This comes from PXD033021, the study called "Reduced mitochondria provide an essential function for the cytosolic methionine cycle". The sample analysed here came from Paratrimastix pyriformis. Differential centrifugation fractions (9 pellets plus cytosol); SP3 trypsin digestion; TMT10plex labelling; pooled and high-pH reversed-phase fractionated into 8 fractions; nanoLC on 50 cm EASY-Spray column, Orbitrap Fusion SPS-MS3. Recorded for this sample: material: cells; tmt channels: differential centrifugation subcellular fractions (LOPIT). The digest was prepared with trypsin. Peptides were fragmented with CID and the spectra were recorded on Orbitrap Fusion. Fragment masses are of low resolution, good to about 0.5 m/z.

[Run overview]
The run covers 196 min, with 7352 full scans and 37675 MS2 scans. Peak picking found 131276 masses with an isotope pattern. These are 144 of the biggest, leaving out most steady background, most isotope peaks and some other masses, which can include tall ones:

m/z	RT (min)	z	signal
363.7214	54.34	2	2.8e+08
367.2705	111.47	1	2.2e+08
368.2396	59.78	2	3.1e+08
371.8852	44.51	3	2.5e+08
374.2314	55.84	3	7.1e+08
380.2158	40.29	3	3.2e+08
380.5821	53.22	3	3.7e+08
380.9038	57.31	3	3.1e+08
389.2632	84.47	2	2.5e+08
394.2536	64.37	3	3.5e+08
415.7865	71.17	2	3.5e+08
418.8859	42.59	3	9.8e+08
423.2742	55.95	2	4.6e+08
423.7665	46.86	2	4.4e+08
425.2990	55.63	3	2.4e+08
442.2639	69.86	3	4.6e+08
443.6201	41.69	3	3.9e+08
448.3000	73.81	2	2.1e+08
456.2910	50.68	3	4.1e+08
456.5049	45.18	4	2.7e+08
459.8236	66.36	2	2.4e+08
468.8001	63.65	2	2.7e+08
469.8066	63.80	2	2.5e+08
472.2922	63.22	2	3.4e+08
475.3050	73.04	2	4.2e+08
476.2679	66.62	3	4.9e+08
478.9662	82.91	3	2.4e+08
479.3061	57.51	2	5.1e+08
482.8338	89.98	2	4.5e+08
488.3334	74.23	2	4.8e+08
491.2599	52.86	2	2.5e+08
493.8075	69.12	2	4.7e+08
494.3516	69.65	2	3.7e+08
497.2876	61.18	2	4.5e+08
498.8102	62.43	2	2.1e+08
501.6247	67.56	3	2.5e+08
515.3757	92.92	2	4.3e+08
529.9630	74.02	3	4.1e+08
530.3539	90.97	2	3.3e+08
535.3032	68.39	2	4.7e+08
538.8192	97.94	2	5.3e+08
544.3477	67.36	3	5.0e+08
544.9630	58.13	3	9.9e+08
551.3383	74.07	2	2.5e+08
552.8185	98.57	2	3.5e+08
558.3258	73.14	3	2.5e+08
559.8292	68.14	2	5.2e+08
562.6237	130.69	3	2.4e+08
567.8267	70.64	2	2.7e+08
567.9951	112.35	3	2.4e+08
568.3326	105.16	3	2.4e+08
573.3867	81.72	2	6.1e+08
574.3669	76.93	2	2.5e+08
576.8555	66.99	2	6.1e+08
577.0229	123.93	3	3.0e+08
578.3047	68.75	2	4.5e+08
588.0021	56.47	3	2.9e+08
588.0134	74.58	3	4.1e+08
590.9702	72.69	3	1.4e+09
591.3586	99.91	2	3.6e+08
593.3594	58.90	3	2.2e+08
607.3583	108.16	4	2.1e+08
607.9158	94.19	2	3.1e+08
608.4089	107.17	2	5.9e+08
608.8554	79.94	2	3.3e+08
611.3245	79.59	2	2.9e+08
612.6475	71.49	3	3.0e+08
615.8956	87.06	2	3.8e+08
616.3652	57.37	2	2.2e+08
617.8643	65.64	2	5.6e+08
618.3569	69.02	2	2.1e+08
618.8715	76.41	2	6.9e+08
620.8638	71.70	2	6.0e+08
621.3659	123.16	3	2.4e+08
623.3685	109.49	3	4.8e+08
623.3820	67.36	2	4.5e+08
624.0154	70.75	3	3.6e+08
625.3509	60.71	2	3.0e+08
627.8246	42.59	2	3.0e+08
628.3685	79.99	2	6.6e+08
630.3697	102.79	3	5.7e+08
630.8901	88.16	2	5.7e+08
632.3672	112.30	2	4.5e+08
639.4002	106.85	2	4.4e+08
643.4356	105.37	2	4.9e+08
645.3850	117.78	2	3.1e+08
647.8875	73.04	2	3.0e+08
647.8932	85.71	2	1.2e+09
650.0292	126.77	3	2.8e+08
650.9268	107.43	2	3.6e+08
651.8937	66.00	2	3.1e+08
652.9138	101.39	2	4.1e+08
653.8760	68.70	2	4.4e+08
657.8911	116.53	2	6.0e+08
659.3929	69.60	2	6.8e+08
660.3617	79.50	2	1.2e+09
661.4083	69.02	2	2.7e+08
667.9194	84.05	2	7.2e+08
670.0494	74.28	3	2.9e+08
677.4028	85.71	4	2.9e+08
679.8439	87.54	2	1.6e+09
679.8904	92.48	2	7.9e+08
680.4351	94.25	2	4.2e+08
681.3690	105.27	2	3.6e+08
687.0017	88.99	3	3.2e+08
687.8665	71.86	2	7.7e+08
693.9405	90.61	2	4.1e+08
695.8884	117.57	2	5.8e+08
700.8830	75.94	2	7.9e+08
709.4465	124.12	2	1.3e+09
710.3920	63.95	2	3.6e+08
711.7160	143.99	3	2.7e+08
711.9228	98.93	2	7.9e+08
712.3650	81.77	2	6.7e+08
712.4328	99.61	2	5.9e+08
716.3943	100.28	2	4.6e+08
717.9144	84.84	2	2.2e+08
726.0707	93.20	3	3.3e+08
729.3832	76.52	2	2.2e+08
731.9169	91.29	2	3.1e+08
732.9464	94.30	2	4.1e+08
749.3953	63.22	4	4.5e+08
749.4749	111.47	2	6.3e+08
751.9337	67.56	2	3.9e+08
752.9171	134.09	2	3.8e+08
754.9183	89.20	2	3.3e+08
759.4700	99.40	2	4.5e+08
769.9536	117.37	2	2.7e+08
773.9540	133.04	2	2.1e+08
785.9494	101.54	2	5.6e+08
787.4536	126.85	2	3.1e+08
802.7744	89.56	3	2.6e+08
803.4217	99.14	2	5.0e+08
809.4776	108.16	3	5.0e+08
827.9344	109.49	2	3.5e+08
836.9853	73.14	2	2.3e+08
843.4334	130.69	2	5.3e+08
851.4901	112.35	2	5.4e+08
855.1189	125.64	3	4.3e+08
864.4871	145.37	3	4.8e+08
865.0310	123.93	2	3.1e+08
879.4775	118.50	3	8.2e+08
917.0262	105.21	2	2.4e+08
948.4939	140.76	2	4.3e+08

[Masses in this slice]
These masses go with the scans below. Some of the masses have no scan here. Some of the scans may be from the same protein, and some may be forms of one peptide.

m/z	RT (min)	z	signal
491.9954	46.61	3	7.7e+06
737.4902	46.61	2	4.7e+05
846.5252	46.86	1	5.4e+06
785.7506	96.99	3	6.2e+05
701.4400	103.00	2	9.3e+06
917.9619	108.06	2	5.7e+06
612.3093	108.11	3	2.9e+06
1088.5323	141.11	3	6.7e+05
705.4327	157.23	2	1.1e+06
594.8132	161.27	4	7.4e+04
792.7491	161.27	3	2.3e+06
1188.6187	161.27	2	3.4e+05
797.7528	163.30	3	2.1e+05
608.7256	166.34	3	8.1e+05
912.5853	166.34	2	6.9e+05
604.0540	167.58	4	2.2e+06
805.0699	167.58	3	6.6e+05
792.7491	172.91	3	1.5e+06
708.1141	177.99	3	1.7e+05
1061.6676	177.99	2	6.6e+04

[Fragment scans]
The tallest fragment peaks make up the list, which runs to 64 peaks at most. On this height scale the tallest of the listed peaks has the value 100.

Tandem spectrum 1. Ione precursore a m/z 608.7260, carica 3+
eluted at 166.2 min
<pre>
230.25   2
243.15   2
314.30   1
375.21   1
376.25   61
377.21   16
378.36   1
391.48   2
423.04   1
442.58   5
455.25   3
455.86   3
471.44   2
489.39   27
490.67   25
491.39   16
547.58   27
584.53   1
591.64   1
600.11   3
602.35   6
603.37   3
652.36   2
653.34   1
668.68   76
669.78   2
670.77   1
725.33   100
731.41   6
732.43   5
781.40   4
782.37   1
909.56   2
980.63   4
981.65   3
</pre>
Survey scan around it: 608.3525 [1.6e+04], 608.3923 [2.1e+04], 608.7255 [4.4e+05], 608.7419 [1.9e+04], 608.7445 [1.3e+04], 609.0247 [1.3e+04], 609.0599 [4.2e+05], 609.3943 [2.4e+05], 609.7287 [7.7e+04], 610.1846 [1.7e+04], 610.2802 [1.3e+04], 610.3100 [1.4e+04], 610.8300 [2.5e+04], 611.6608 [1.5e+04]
Candidates, best first:
#1 [TMT6plex]-VIPLEQAIELLK[TMT6plex], probability 0.99
Interpreted peaks:
<pre>
230.25   2 <unknown>
243.15   2 <unknown>
314.30   1 <unknown>
375.21   1 <unknown>
376.25   61 <y1>
377.21   16 <y1 isotope>
378.36   1 <unknown>
391.48   2 <unknown>
423.04   1 <unknown>
442.58   5 <unknown>
455.25   3 <b6^2>
455.86   3 <unknown>
471.44   2 <unknown>
489.39   27 <y2>
490.67   25 <b7^2>
491.39   16 <unknown>
547.58   27 <b8^2>
584.53   1 <unknown>
591.64   1 <unknown>
600.11   3 <unknown>
602.35   6 <y3>
603.37   3 <y3 isotope>
652.36   2 <b4>
653.34   1 <b4 isotope>
668.68   76 <b10^2>
669.78   2 <unknown>
670.77   1 <unknown>
725.33   100 <b11^2>
731.41   6 <y4>
732.43   5 <unknown>
781.40   4 <b5>
782.37   1 <b5 isotope>
909.56   2 <b6>
980.63   4 <b7>
981.65   3 <unknown>
</pre>

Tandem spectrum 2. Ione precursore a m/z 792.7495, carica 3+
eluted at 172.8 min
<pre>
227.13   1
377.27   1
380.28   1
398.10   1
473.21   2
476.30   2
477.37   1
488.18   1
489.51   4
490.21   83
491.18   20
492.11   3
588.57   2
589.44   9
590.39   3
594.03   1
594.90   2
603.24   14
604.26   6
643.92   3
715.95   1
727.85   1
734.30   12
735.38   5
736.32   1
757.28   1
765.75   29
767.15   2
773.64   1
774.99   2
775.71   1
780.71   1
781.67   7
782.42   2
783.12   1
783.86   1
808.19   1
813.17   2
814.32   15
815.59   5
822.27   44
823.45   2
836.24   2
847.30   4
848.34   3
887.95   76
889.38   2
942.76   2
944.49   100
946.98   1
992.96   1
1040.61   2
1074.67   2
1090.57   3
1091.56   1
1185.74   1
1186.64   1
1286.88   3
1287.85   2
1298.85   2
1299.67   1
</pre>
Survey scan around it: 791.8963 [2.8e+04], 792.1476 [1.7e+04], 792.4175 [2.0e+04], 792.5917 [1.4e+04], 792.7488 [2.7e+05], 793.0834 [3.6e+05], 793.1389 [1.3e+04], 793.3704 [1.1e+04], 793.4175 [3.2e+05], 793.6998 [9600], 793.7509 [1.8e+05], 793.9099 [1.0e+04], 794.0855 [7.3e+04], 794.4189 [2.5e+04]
Candidates, best first: unknown

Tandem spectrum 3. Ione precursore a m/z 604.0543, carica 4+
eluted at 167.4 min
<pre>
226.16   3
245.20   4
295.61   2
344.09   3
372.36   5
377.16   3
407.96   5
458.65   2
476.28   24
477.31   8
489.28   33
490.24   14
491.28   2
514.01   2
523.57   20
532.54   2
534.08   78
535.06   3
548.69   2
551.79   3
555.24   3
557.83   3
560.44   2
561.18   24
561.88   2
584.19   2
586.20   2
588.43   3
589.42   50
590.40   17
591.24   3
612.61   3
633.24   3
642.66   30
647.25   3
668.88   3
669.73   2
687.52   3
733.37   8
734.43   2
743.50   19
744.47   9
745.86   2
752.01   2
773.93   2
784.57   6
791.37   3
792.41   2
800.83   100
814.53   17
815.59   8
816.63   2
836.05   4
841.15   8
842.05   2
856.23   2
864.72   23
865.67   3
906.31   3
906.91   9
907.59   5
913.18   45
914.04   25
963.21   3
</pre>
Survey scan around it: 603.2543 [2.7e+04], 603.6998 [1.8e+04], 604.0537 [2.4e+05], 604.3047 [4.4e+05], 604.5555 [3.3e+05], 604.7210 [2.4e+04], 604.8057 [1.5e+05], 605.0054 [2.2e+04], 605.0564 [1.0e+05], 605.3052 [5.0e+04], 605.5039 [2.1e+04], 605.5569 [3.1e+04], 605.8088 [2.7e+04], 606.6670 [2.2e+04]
Candidates, best first:
#1 [TMT6plex]-FVLPGAPEFVNEIMIPC[Carbamidomethyl]GR with a calcium ion in place of two protons (+37.947 Da); the site is not settled, probability 0.90
Interpreted peaks:
<pre>
226.16   3 <unknown>
245.20   4 <unknown>
295.61   2 <unknown>
344.09   3 <unknown>
372.36   5 <unknown>
377.16   3 <unknown>
407.96   5 <unknown>
458.65   2 <unknown>
476.28   24 <b2>
477.31   8 <b2 isotope>
489.28   33 <y4>
490.24   14 <y4 isotope>
491.28   2 <unknown>
514.01   2 <unknown>
523.57   20 <unknown>
532.54   2 <unknown>
534.08   78 <unknown>
535.06   3 <unknown>
548.69   2 <unknown>
551.79   3 <unknown>
555.24   3 <unknown>
557.83   3 <unknown>
560.44   2 <unknown>
561.18   24 <unknown>
561.88   2 <unknown>
584.19   2 <unknown>
586.20   2 <unknown>
588.43   3 <unknown>
589.42   50 <b3>
590.40   17 <b3 isotope>
591.24   3 <unknown>
612.61   3 <unknown>
633.24   3 <unknown>
642.66   30 <unknown>
647.25   3 <unknown>
668.88   3 <unknown>
669.73   2 <unknown>
687.52   3 <unknown>
733.37   8 <y6>
734.43   2 <y6 isotope>
743.50   19 <b5>
744.47   9 <b5 isotope>
745.86   2 <unknown>
752.01   2 <y12^2>
773.93   2 <unknown>
784.57   6 <b12^2>
791.37   3 <unknown>
792.41   2 <unknown>
800.83   100 <y13^2>
814.53   17 <b6>
815.59   8 <b6 isotope>
816.63   2 <unknown>
836.05   4 <y14^2>
841.15   8 <b13^2>
842.05   2 <unknown>
856.23   2 <unknown>
864.72   23 <y15^2>
865.67   3 <unknown>
906.31   3 <unknown>
906.91   9 <b14^2>
907.59   5 <unknown>
913.18   45 <y16^2>
914.04   25 <unknown>
963.21   3 <b15^2>
</pre>

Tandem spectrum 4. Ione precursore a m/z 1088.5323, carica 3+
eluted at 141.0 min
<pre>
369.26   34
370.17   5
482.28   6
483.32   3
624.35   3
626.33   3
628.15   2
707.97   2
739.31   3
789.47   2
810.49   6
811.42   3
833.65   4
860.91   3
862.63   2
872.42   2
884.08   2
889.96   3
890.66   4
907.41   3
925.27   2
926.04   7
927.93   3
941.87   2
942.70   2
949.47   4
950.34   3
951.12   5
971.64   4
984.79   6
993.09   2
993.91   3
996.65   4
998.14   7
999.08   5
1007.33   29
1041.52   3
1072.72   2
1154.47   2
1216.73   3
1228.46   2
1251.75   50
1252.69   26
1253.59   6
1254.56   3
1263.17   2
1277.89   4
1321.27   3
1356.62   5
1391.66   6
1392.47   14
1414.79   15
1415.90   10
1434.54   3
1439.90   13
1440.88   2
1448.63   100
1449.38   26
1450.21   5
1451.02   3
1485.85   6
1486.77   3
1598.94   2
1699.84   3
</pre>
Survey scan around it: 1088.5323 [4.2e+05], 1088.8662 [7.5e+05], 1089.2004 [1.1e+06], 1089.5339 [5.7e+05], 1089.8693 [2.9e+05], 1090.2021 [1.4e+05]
Candidates, best first:
#1 VNHDAIDLAQAEC[Carbamidomethyl]VELAYPASWADAALPPR, probability 0.90
Interpreted peaks:
<pre>
369.26   34 <y3>
370.17   5 <y3 isotope>
482.28   6 <y4>
483.32   3 <y4 isotope>
624.35   3 <y6>
626.33   3 <y12^2>
628.15   2 <unknown>
707.97   2 <y13^2>
739.31   3 <unknown>
789.47   2 <unknown>
810.49   6 <y8>
811.42   3 <y8 isotope>
833.65   4 <b15^2>
860.91   3 <unknown>
862.63   2 <unknown>
872.42   2 <unknown>
884.08   2 <unknown>
889.96   3 <b16^2>
890.66   4 <unknown>
907.41   3 <unknown>
925.27   2 <unknown>
926.04   7 <unknown>
927.93   3 <unknown>
941.87   2 <unknown>
942.70   2 <unknown>
949.47   4 <b9>
950.34   3 <unknown>
951.12   5 <unknown>
971.64   4 <unknown>
984.79   6 <unknown>
993.09   2 <unknown>
993.91   3 <unknown>
996.65   4 <y9>
998.14   7 <unknown>
999.08   5 <unknown>
1007.33   29 <b18^2>
1041.52   3 <unknown>
1072.72   2 <unknown>
1154.47   2 <unknown>
1216.73   3 <unknown>
1228.46   2 <unknown>
1251.75   50 <y12>
1252.69   26 <y12 isotope>
1253.59   6 <unknown>
1254.56   3 <unknown>
1263.17   2 <b23^2>
1277.89   4 <unknown>
1321.27   3 <unknown>
1356.62   5 <unknown>
1391.66   6 <b26^2>
1392.47   14 <unknown>
1414.79   15 <y13>
1415.90   10 <y13 isotope>
1434.54   3 <unknown>
1439.90   13 <b27-NH3^2>
1440.88   2 <unknown>
1448.63   100 <b27^2>
1449.38   26 <unknown>
1450.21   5 <unknown>
1451.02   3 <unknown>
1485.85   6 <y14>
1486.77   3 <y14 isotope>
1598.94   2 <y15>
1699.84   3 <unknown>
</pre>

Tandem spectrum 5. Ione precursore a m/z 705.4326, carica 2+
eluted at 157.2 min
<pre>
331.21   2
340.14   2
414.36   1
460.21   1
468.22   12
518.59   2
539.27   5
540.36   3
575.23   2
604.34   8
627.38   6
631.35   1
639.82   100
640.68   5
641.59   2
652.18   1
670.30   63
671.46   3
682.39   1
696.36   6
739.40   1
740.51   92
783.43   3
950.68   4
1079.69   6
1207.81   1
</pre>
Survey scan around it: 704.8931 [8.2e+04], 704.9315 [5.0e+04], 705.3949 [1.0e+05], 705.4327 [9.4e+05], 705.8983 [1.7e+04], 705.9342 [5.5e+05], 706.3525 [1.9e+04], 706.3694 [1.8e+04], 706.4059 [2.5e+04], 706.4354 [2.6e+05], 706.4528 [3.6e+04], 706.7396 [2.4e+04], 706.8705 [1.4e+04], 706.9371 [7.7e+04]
Candidates, best first:
#1 [TMT6plex]-LANVIPLEQAI, probability 0.99
Interpreted peaks:
<pre>
331.21   2 <y3>
340.14   2 <unknown>
414.36   1 <b2>
460.21   1 <y4>
468.22   12 <unknown>
518.59   2 <unknown>
539.27   5 <unknown>
540.36   3 <unknown>
575.23   2 <unknown>
604.34   8 <b9^2>
627.38   6 <b4>
631.35   1 <unknown>
639.82   100 <unknown>
640.68   5 <unknown>
641.59   2 <unknown>
652.18   1 <unknown>
670.30   63 <y6>
671.46   3 <y6 isotope>
682.39   1 <unknown>
696.36   6 <p-H2O^2>
739.40   1 <unknown>
740.51   92 <b5>
783.43   3 <y7>
950.68   4 <b7>
1079.69   6 <b8>
1207.81   1 <b9>
</pre>

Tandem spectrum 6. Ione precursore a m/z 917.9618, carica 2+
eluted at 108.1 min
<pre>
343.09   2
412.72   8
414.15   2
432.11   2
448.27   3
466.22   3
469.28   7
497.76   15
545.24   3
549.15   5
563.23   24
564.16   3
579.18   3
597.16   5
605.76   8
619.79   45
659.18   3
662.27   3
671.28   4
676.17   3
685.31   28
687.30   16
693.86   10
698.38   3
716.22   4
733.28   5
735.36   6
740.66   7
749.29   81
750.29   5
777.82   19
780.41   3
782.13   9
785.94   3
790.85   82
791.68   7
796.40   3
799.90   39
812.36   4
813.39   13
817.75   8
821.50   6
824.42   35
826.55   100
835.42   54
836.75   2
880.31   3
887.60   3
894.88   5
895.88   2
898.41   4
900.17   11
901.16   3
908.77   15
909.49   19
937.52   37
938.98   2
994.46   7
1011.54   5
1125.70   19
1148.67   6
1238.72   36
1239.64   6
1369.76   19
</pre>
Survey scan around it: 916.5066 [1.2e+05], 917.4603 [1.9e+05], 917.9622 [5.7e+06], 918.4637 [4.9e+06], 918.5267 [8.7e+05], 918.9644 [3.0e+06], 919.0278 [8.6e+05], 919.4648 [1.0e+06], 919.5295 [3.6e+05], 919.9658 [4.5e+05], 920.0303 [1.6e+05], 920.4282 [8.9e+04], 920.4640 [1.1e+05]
Candidates, best first:
#1 [TMT6plex]-TGNGQHIGMIMQTAF, probability 0.99
Interpreted peaks:
<pre>
343.09   2 <unknown>
412.72   8 <unknown>
414.15   2 <unknown>
432.11   2 <unknown>
448.27   3 <y4-H2O>
466.22   3 <y4>
469.28   7 <unknown>
497.76   15 <b8^2>
545.24   3 <unknown>
549.15   5 <unknown>
563.23   24 <b9^2>
564.16   3 <unknown>
579.18   3 <unknown>
597.16   5 <y5>
605.76   8 <unknown>
619.79   45 <b10^2>
659.18   3 <unknown>
662.27   3 <unknown>
671.28   4 <unknown>
676.17   3 <unknown>
685.31   28 <b11^2>
687.30   16 <b5>
693.86   10 <unknown>
698.38   3 <unknown>
716.22   4 <unknown>
733.28   5 <unknown>
735.36   6 <unknown>
740.66   7 <unknown>
749.29   81 <b12^2>
750.29   5 <unknown>
777.82   19 <unknown>
780.41   3 <unknown>
782.13   9 <unknown>
785.94   3 <unknown>
790.85   82 <unknown>
791.68   7 <unknown>
796.40   3 <a6>
799.90   39 <b13^2>
812.36   4 <unknown>
813.39   13 <unknown>
817.75   8 <unknown>
821.50   6 <unknown>
824.42   35 <b6>
826.55   100 <unknown>
835.42   54 <b14^2>
836.75   2 <unknown>
880.31   3 <unknown>
887.60   3 <unknown>
894.88   5 <unknown>
895.88   2 <unknown>
898.41   4 <y8>
900.17   11 <unknown>
901.16   3 <unknown>
908.77   15 <p-H2O^2>
909.49   19 <unknown>
937.52   37 <b7>
938.98   2 <unknown>
994.46   7 <unknown>
1011.54   5 <y9>
1125.70   19 <b9>
1148.67   6 <y10>
1238.72   36 <b10>
1239.64   6 <b10 isotope>
1369.76   19 <b11>
</pre>

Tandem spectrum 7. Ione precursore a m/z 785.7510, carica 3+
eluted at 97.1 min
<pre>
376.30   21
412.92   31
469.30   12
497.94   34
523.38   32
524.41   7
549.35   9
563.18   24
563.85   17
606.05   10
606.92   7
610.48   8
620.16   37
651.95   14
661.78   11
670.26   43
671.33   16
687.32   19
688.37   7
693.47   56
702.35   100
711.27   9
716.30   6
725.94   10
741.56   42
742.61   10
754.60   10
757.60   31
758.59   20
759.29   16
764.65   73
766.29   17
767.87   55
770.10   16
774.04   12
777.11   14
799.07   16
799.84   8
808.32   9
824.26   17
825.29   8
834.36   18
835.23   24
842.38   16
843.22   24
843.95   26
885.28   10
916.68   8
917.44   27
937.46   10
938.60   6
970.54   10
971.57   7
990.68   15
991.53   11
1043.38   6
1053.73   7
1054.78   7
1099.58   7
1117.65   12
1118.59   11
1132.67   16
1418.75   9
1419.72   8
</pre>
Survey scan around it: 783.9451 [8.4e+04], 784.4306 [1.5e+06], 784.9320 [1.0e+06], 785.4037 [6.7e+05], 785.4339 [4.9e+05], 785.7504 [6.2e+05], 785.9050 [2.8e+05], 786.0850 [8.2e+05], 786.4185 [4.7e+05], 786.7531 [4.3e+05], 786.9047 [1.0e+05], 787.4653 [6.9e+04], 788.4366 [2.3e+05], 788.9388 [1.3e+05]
Compared with scan 6, the neutral mass is about 520.32 Da heavier. The peaks in common include scan 6's b5, b6, b7, b8^2, b9^2 and b10^2. Moved by the same mass: scan 6's y5 to 1117.65 (y7 here), y8 to 1418.75 (y10 here).
Candidates, best first:
#1 [TMT6plex]-TGNGQHIGMIM[Oxidation]QTAFFK[TMT6plex], probability 0.99
Interpreted peaks:
<pre>
376.30   21 <y1>
412.92   31 <b6^2>
469.30   12 <b7^2>
497.94   34 <b8^2>
523.38   32 <y2>
524.41   7 <y2 isotope>
549.35   9 <unknown>
563.18   24 <b9^2>
563.85   17 <unknown>
606.05   10 <unknown>
606.92   7 <unknown>
610.48   8 <unknown>
620.16   37 <b10^2>
651.95   14 <unknown>
661.78   11 <unknown>
670.26   43 <y3>
671.33   16 <y3 isotope>
687.32   19 <b5>
688.37   7 <b5 isotope>
693.47   56 <b11^2>
702.35   100 <unknown>
711.27   9 <unknown>
716.30   6 <unknown>
725.94   10 <unknown>
741.56   42 <y4>
742.61   10 <y4 isotope>
754.60   10 <unknown>
757.60   31 <b12^2>
758.59   20 <unknown>
759.29   16 <unknown>
764.65   73 <unknown>
766.29   17 <y11^2>
767.87   55 <unknown>
770.10   16 <unknown>
774.04   12 <unknown>
777.11   14 <unknown>
799.07   16 <b13-H2O^2>
799.84   8 <unknown>
808.32   9 <b13^2>
824.26   17 <b6>
825.29   8 <b6 isotope>
834.36   18 <unknown>
835.23   24 <y12^2>
842.38   16 <y5>
843.22   24 <unknown>
843.95   26 <unknown>
885.28   10 <unknown>
916.68   8 <unknown>
917.44   27 <b15^2>
937.46   10 <b7>
938.60   6 <b7 isotope>
970.54   10 <y6>
971.57   7 <y6 isotope>
990.68   15 <b16^2>
991.53   11 <unknown>
1043.38   6 <unknown>
1053.73   7 <unknown>
1054.78   7 <unknown>
1099.58   7 <y7-H2O>
1117.65   12 <y7>
1118.59   11 <unknown>
1132.67   16 <unknown>
1418.75   9 <y10>
1419.72   8 <y10 isotope>
</pre>

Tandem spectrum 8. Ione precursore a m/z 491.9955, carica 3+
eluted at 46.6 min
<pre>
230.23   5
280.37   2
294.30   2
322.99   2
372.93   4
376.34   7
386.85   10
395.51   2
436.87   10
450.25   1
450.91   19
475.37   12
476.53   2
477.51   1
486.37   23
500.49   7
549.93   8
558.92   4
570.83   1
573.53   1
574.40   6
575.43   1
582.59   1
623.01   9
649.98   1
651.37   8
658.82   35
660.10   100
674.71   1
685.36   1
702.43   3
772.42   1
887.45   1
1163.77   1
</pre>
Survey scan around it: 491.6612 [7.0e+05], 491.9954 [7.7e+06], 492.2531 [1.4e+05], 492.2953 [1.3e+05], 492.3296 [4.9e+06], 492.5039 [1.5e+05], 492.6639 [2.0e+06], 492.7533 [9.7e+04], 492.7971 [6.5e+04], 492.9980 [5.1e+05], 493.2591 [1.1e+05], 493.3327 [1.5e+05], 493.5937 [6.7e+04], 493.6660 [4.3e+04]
Candidates, best first:
#1 [TMT6plex]-K[TMT6plex]GQQVVK[TMT6plex], probability 0.99
Interpreted peaks:
<pre>
230.23   5 <unknown>
280.37   2 <unknown>
294.30   2 <unknown>
322.99   2 <unknown>
372.93   4 <unknown>
376.34   7 <y1>
386.85   10 <b3^2>
395.51   2 <unknown>
436.87   10 <unknown>
450.25   1 <unknown>
450.91   19 <b4^2>
475.37   12 <y2>
476.53   2 <y2 isotope>
477.51   1 <unknown>
486.37   23 <p-H2O^3>
500.49   7 <b5^2>
549.93   8 <b6^2>
558.92   4 <unknown>
570.83   1 <unknown>
573.53   1 <unknown>
574.40   6 <y3>
575.43   1 <y3 isotope>
582.59   1 <unknown>
623.01   9 <unknown>
649.98   1 <unknown>
651.37   8 <unknown>
658.82   35 <unknown>
660.10   100 <unknown>
674.71   1 <unknown>
685.36   1 <unknown>
702.43   3 <y4>
772.42   1 <unknown>
887.45   1 <unknown>
1163.77   1 <unknown>
</pre>

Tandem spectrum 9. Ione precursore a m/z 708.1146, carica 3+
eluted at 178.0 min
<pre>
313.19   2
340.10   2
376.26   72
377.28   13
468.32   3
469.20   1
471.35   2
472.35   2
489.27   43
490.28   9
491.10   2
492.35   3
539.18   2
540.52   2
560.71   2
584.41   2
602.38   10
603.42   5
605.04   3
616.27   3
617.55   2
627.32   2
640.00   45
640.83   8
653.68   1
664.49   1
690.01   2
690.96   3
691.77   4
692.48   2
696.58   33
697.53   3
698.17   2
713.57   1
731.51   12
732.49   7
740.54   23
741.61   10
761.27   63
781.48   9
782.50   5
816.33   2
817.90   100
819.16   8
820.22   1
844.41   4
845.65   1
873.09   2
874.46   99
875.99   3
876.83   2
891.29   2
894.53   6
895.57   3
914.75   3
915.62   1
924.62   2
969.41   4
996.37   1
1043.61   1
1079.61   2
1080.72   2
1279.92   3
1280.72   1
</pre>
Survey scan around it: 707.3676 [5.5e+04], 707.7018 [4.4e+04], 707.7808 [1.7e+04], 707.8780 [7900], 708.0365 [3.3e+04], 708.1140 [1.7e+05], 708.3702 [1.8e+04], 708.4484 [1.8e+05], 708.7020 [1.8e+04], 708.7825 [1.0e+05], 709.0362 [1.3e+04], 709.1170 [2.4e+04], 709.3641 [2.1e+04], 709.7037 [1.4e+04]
Compared with scan 1, the neutral mass is about 298.17 Da heavier. Shared peaks include scan 1's y1, y2, y3 and y4. Shifted by that mass, divided by the ion's charge: that scan's b7^2 to 640.00 (b10^2 here), b8^2 to 696.58 (b11^2 here), b10^2 to 817.90 (b13^2 here), b11^2 to 874.46 (b14^2 here).
Candidates, best first:
#1 [TMT6plex]-LANVIPLEQAIELLK[TMT6plex], probability 0.99
Interpreted peaks:
<pre>
313.19   2 <unknown>
340.10   2 <unknown>
376.26   72 <y1>
377.28   13 <y1 isotope>
468.32   3 <unknown>
469.20   1 <unknown>
471.35   2 <unknown>
472.35   2 <unknown>
489.27   43 <y2>
490.28   9 <y2 isotope>
491.10   2 <unknown>
492.35   3 <unknown>
539.18   2 <unknown>
540.52   2 <unknown>
560.71   2 <unknown>
584.41   2 <y3-H2O>
602.38   10 <y3>
603.42   5 <y3 isotope>
605.04   3 <unknown>
616.27   3 <unknown>
617.55   2 <unknown>
627.32   2 <unknown>
640.00   45 <b10^2>
640.83   8 <unknown>
653.68   1 <unknown>
664.49   1 <unknown>
690.01   2 <unknown>
690.96   3 <unknown>
691.77   4 <y10^2>
692.48   2 <unknown>
696.58   33 <b11^2>
697.53   3 <unknown>
698.17   2 <unknown>
713.57   1 <unknown>
731.51   12 <y4>
732.49   7 <y4 isotope>
740.54   23 <b5>
741.61   10 <b5 isotope>
761.27   63 <b12^2>
781.48   9 <unknown>
782.50   5 <unknown>
816.33   2 <unknown>
817.90   100 <b13^2>
819.16   8 <unknown>
820.22   1 <unknown>
844.41   4 <y5>
845.65   1 <unknown>
873.09   2 <unknown>
874.46   99 <b14^2>
875.99   3 <unknown>
876.83   2 <unknown>
891.29   2 <unknown>
894.53   6 <unknown>
895.57   3 <unknown>
914.75   3 <unknown>
915.62   1 <unknown>
924.62   2 <unknown>
969.41   4 <unknown>
996.37   1 <unknown>
1043.61   1 <unknown>
1079.61   2 <unknown>
1080.72   2 <unknown>
1279.92   3 <unknown>
1280.72   1 <unknown>
</pre>

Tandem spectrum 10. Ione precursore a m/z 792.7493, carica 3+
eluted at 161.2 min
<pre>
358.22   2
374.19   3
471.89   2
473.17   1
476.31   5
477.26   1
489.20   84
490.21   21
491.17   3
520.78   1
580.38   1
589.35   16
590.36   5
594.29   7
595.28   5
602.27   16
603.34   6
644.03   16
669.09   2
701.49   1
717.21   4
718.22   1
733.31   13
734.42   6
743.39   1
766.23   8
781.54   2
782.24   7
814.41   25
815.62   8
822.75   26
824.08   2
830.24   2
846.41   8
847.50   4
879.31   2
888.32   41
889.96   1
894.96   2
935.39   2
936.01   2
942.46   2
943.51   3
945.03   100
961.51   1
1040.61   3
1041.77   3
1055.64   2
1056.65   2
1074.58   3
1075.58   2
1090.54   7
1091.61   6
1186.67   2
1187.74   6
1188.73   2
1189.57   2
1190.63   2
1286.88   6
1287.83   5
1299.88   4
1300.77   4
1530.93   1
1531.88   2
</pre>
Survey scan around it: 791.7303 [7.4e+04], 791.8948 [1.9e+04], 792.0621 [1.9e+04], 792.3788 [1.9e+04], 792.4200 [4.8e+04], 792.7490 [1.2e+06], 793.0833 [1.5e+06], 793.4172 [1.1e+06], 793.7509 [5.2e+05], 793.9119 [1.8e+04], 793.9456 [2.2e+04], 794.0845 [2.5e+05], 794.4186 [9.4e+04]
Against scan 3, the neutral mass is about 36.96 Da lighter. Shared peaks include scan 3's b2, b3, b6, y4 and y6. Shifted by that mass, divided by the ion's charge: that scan's b12^2 to 766.23, b13^2 to 822.75, b14^2 to 888.32.
Candidates, best first:
#1 [TMT6plex]-FVLPGAPEFVN[Deamidated]EIMIPC[Carbamidomethyl]GR, probability 0.98
Interpreted peaks:
<pre>
358.22   2 <unknown>
374.19   3 <y3-H2O>
471.89   2 <unknown>
473.17   1 <unknown>
476.31   5 <b2>
477.26   1 <b2 isotope>
489.20   84 <y4>
490.21   21 <y4 isotope>
491.17   3 <unknown>
520.78   1 <unknown>
580.38   1 <unknown>
589.35   16 <b3>
590.36   5 <b3 isotope>
594.29   7 <b9^2>
595.28   5 <unknown>
602.27   16 <y5>
603.34   6 <y5 isotope>
644.03   16 <b10^2>
669.09   2 <unknown>
701.49   1 <unknown>
717.21   4 <unknown>
718.22   1 <unknown>
733.31   13 <y6>
734.42   6 <y6 isotope>
743.39   1 <unknown>
766.23   8 <b12^2>
781.54   2 <unknown>
782.24   7 <unknown>
814.41   25 <b6>
815.62   8 <unknown>
822.75   26 <b13^2>
824.08   2 <unknown>
830.24   2 <unknown>
846.41   8 <y7>
847.50   4 <y7 isotope>
879.31   2 <unknown>
888.32   41 <b14^2>
889.96   1 <unknown>
894.96   2 <unknown>
935.39   2 <unknown>
936.01   2 <unknown>
942.46   2 <unknown>
943.51   3 <unknown>
945.03   100 <unknown>
961.51   1 <unknown>
1040.61   3 <b8>
1041.77   3 <unknown>
1055.64   2 <unknown>
1056.65   2 <unknown>
1074.58   3 <unknown>
1075.58   2 <unknown>
1090.54   7 <y9>
1091.61   6 <y9 isotope>
1186.67   2 <unknown>
1187.74   6 <b9>
1188.73   2 <b9 isotope>
1189.57   2 <unknown>
1190.63   2 <unknown>
1286.88   6 <unknown>
1287.83   5 <unknown>
1299.88   4 <unknown>
1300.77   4 <unknown>
1530.93   1 <unknown>
1531.88   2 <unknown>
</pre>

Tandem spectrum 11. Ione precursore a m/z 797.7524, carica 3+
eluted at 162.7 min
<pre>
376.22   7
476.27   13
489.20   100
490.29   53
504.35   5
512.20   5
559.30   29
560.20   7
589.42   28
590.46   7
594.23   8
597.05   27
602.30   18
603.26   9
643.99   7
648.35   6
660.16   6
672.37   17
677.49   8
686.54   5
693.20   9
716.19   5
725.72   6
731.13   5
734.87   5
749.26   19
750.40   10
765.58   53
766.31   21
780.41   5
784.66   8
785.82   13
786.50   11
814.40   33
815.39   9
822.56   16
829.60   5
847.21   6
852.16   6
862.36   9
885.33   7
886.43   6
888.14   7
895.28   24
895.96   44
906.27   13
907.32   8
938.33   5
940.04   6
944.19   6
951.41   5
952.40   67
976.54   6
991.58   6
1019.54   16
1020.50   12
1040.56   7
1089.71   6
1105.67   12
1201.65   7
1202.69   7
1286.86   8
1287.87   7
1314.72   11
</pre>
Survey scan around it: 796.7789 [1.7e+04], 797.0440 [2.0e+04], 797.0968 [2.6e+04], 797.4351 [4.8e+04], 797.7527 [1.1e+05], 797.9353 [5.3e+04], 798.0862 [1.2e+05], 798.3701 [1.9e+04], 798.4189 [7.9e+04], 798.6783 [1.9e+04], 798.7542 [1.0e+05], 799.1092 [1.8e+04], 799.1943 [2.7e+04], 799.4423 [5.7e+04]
Against scan 10, this peptide measures about 15.01 Da heavier. The peaks in common include that scan's b2, b3, b6, b8, b10^2, y4 and y5. Shifted by that mass, divided by the ion's charge: that scan's b14^2 to 895.96, y9 to 1105.67.
Candidates, best first:
#1 [TMT6plex]-FVLPGAPEFVNEIM[Oxidation]IPC[Carbamidomethyl]GR, probability 0.99
Interpreted peaks:
<pre>
376.22   7 <unknown>
476.27   13 <b2>
489.20   100 <y4>
490.29   53 <unknown>
504.35   5 <unknown>
512.20   5 <unknown>
559.30   29 <unknown>
560.20   7 <unknown>
589.42   28 <b3>
590.46   7 <b3 isotope>
594.23   8 <unknown>
597.05   27 <unknown>
602.30   18 <y5>
603.26   9 <y5 isotope>
643.99   7 <b10^2>
648.35   6 <unknown>
660.16   6 <unknown>
672.37   17 <unknown>
677.49   8 <unknown>
686.54   5 <b4>
693.20   9 <unknown>
716.19   5 <unknown>
725.72   6 <unknown>
731.13   5 <unknown>
734.87   5 <unknown>
749.26   19 <y6>
750.40   10 <y6 isotope>
765.58   53 <b12^2>
766.31   21 <unknown>
780.41   5 <unknown>
784.66   8 <unknown>
785.82   13 <unknown>
786.50   11 <a6>
814.40   33 <b6>
815.39   9 <b6 isotope>
822.56   16 <unknown>
829.60   5 <unknown>
847.21   6 <unknown>
852.16   6 <unknown>
862.36   9 <y7>
885.33   7 <unknown>
886.43   6 <unknown>
888.14   7 <unknown>
895.28   24 <unknown>
895.96   44 <b14^2>
906.27   13 <unknown>
907.32   8 <unknown>
938.33   5 <unknown>
940.04   6 <unknown>
944.19   6 <unknown>
951.41   5 <unknown>
952.40   67 <b15^2>
976.54   6 <unknown>
991.58   6 <unknown>
1019.54   16 <unknown>
1020.50   12 <unknown>
1040.56   7 <b8>
1089.71   6 <unknown>
1105.67   12 <y9>
1201.65   7 <unknown>
1202.69   7 <unknown>
1286.86   8 <b10>
1287.87   7 <b10 isotope>
1314.72   11 <unknown>
</pre>

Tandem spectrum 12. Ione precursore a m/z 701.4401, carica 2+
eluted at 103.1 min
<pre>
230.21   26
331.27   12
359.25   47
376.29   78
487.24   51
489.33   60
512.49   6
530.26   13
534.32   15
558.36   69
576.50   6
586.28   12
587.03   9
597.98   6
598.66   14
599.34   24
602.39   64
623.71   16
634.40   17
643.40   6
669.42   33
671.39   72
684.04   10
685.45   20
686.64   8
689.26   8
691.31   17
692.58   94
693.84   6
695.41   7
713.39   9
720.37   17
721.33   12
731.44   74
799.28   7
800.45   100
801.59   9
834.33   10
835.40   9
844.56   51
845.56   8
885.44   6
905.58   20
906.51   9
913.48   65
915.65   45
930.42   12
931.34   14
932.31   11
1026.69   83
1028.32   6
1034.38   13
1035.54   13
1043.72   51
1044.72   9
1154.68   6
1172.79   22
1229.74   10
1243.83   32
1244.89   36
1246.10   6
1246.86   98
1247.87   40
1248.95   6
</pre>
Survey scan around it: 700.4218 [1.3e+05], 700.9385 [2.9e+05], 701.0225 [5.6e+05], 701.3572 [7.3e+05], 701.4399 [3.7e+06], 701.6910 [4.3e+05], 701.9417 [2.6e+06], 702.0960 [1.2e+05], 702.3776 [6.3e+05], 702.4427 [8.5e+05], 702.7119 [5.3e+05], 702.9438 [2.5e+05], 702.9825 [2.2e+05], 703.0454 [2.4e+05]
Against scan 1, this peptide measures about 422.29 Da lighter. Recurring here: that scan's y1, y2, y3 and y4. Shifted by that mass: that scan's b5 to 359.25 (b1 here), b6 to 487.24 (b2 here), b7 to 558.36 (b3 here).
Candidates, best first:
#1 [TMT6plex]-EQAIELLK[TMT6plex], probability 0.99
Interpreted peaks:
<pre>
230.21   26 <unknown>
331.27   12 <a1>
359.25   47 <b1>
376.29   78 <y1>
487.24   51 <b2>
489.33   60 <y2>
512.49   6 <unknown>
530.26   13 <a3>
534.32   15 <unknown>
558.36   69 <b3>
576.50   6 <unknown>
586.28   12 <unknown>
587.03   9 <unknown>
597.98   6 <unknown>
598.66   14 <unknown>
599.34   24 <unknown>
602.39   64 <y3>
623.71   16 <unknown>
634.40   17 <unknown>
643.40   6 <a4>
669.42   33 <unknown>
671.39   72 <b4>
684.04   10 <unknown>
685.45   20 <unknown>
686.64   8 <unknown>
689.26   8 <unknown>
691.31   17 <unknown>
692.58   94 <p-H2O^2>
693.84   6 <unknown>
695.41   7 <unknown>
713.39   9 <y4-H2O>
720.37   17 <unknown>
721.33   12 <unknown>
731.44   74 <y4>
799.28   7 <unknown>
800.45   100 <b5>
801.59   9 <b5 isotope>
834.33   10 <unknown>
835.40   9 <unknown>
844.56   51 <y5>
845.56   8 <y5 isotope>
885.44   6 <a6>
905.58   20 <unknown>
906.51   9 <unknown>
913.48   65 <b6>
915.65   45 <y6>
930.42   12 <unknown>
931.34   14 <unknown>
932.31   11 <unknown>
1026.69   83 <b7>
1028.32   6 <unknown>
1034.38   13 <unknown>
1035.54   13 <unknown>
1043.72   51 <y7>
1044.72   9 <y7 isotope>
1154.68   6 <unknown>
1172.79   22 <unknown>
1229.74   10 <unknown>
1243.83   32 <unknown>
1244.89   36 <unknown>
1246.10   6 <unknown>
1246.86   98 <unknown>
1247.87   40 <unknown>
1248.95   6 <unknown>
</pre>

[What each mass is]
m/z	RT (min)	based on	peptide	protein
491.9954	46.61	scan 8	[TMT6plex]-K[TMT6plex]GQQVVK[TMT6plex]	Pyruvate:ferredoxin oxidoreductase (A0ABQ8UHW7)
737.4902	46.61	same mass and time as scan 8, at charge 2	[TMT6plex]-K[TMT6plex]GQQVVK[TMT6plex]	Pyruvate:ferredoxin oxidoreductase (A0ABQ8UHW7)
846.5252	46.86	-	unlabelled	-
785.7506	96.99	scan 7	[TMT6plex]-TGNGQHIGMIM[Oxidation]QTAFFK[TMT6plex]	Pyruvate:ferredoxin oxidoreductase (A0ABQ8UHW7)
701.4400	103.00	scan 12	[TMT6plex]-EQAIELLK[TMT6plex]	Pyruvate:ferredoxin oxidoreductase (A0ABQ8UHW7)
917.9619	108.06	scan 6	[TMT6plex]-TGNGQHIGMIMQTAF	Pyruvate:ferredoxin oxidoreductase (A0ABQ8UHW7)
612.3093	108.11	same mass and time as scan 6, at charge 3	[TMT6plex]-TGNGQHIGMIMQTAF	Pyruvate:ferredoxin oxidoreductase (A0ABQ8UHW7)
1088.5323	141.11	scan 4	VNHDAIDLAQAEC[Carbamidomethyl]VELAYPASWADAALPPR	Pyruvate:ferredoxin oxidoreductase (A0ABQ8UHW7)
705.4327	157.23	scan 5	[TMT6plex]-LANVIPLEQAI	Pyruvate:ferredoxin oxidoreductase (A0ABQ8UHW7)
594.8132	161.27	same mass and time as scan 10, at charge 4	[TMT6plex]-FVLPGAPEFVN[Deamidated]EIMIPC[Carbamidomethyl]GR	Pyruvate:ferredoxin oxidoreductase (A0ABQ8UHW7)
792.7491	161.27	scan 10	[TMT6plex]-FVLPGAPEFVN[Deamidated]EIMIPC[Carbamidomethyl]GR	Pyruvate:ferredoxin oxidoreductase (A0ABQ8UHW7)
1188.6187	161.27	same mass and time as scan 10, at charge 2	[TMT6plex]-FVLPGAPEFVN[Deamidated]EIMIPC[Carbamidomethyl]GR	Pyruvate:ferredoxin oxidoreductase (A0ABQ8UHW7)
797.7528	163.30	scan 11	[TMT6plex]-FVLPGAPEFVNEIM[Oxidation]IPC[Carbamidomethyl]GR	Pyruvate:ferredoxin oxidoreductase (A0ABQ8UHW7)
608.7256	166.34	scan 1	[TMT6plex]-VIPLEQAIELLK[TMT6plex]	Pyruvate:ferredoxin oxidoreductase (A0ABQ8UHW7)
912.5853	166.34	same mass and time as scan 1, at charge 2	[TMT6plex]-VIPLEQAIELLK[TMT6plex]	Pyruvate:ferredoxin oxidoreductase (A0ABQ8UHW7)
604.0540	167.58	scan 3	[TMT6plex]-FVLPGAPEFVNEIMIPC[Carbamidomethyl]GR + a calcium ion in place of two protons (+37.947 Da) (site open)	Pyruvate:ferredoxin oxidoreductase (A0ABQ8UHW7)
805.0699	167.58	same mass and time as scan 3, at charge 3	[TMT6plex]-FVLPGAPEFVNEIMIPC[Carbamidomethyl]GR with a calcium ion in place of two protons (+37.947 Da) (unlocalised)	Pyruvate:ferredoxin oxidoreductase (A0ABQ8UHW7)
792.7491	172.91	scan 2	unlabelled	-
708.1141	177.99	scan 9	[TMT6plex]-LANVIPLEQAIELLK[TMT6plex]	Pyruvate:ferredoxin oxidoreductase (A0ABQ8UHW7)
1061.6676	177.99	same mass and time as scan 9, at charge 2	[TMT6plex]-LANVIPLEQAIELLK[TMT6plex]	Pyruvate:ferredoxin oxidoreductase (A0ABQ8UHW7)

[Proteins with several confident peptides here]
- Scans 1, 3, 4, 5, 6, 7, 8, 9, 10, 11 and 12: 9 peptides of Pyruvate:ferredoxin oxidoreductase (PAPYR_5359, A0ABQ8UHW7). These scans cover residues 551-582 and 592-647 of its 1200 residues.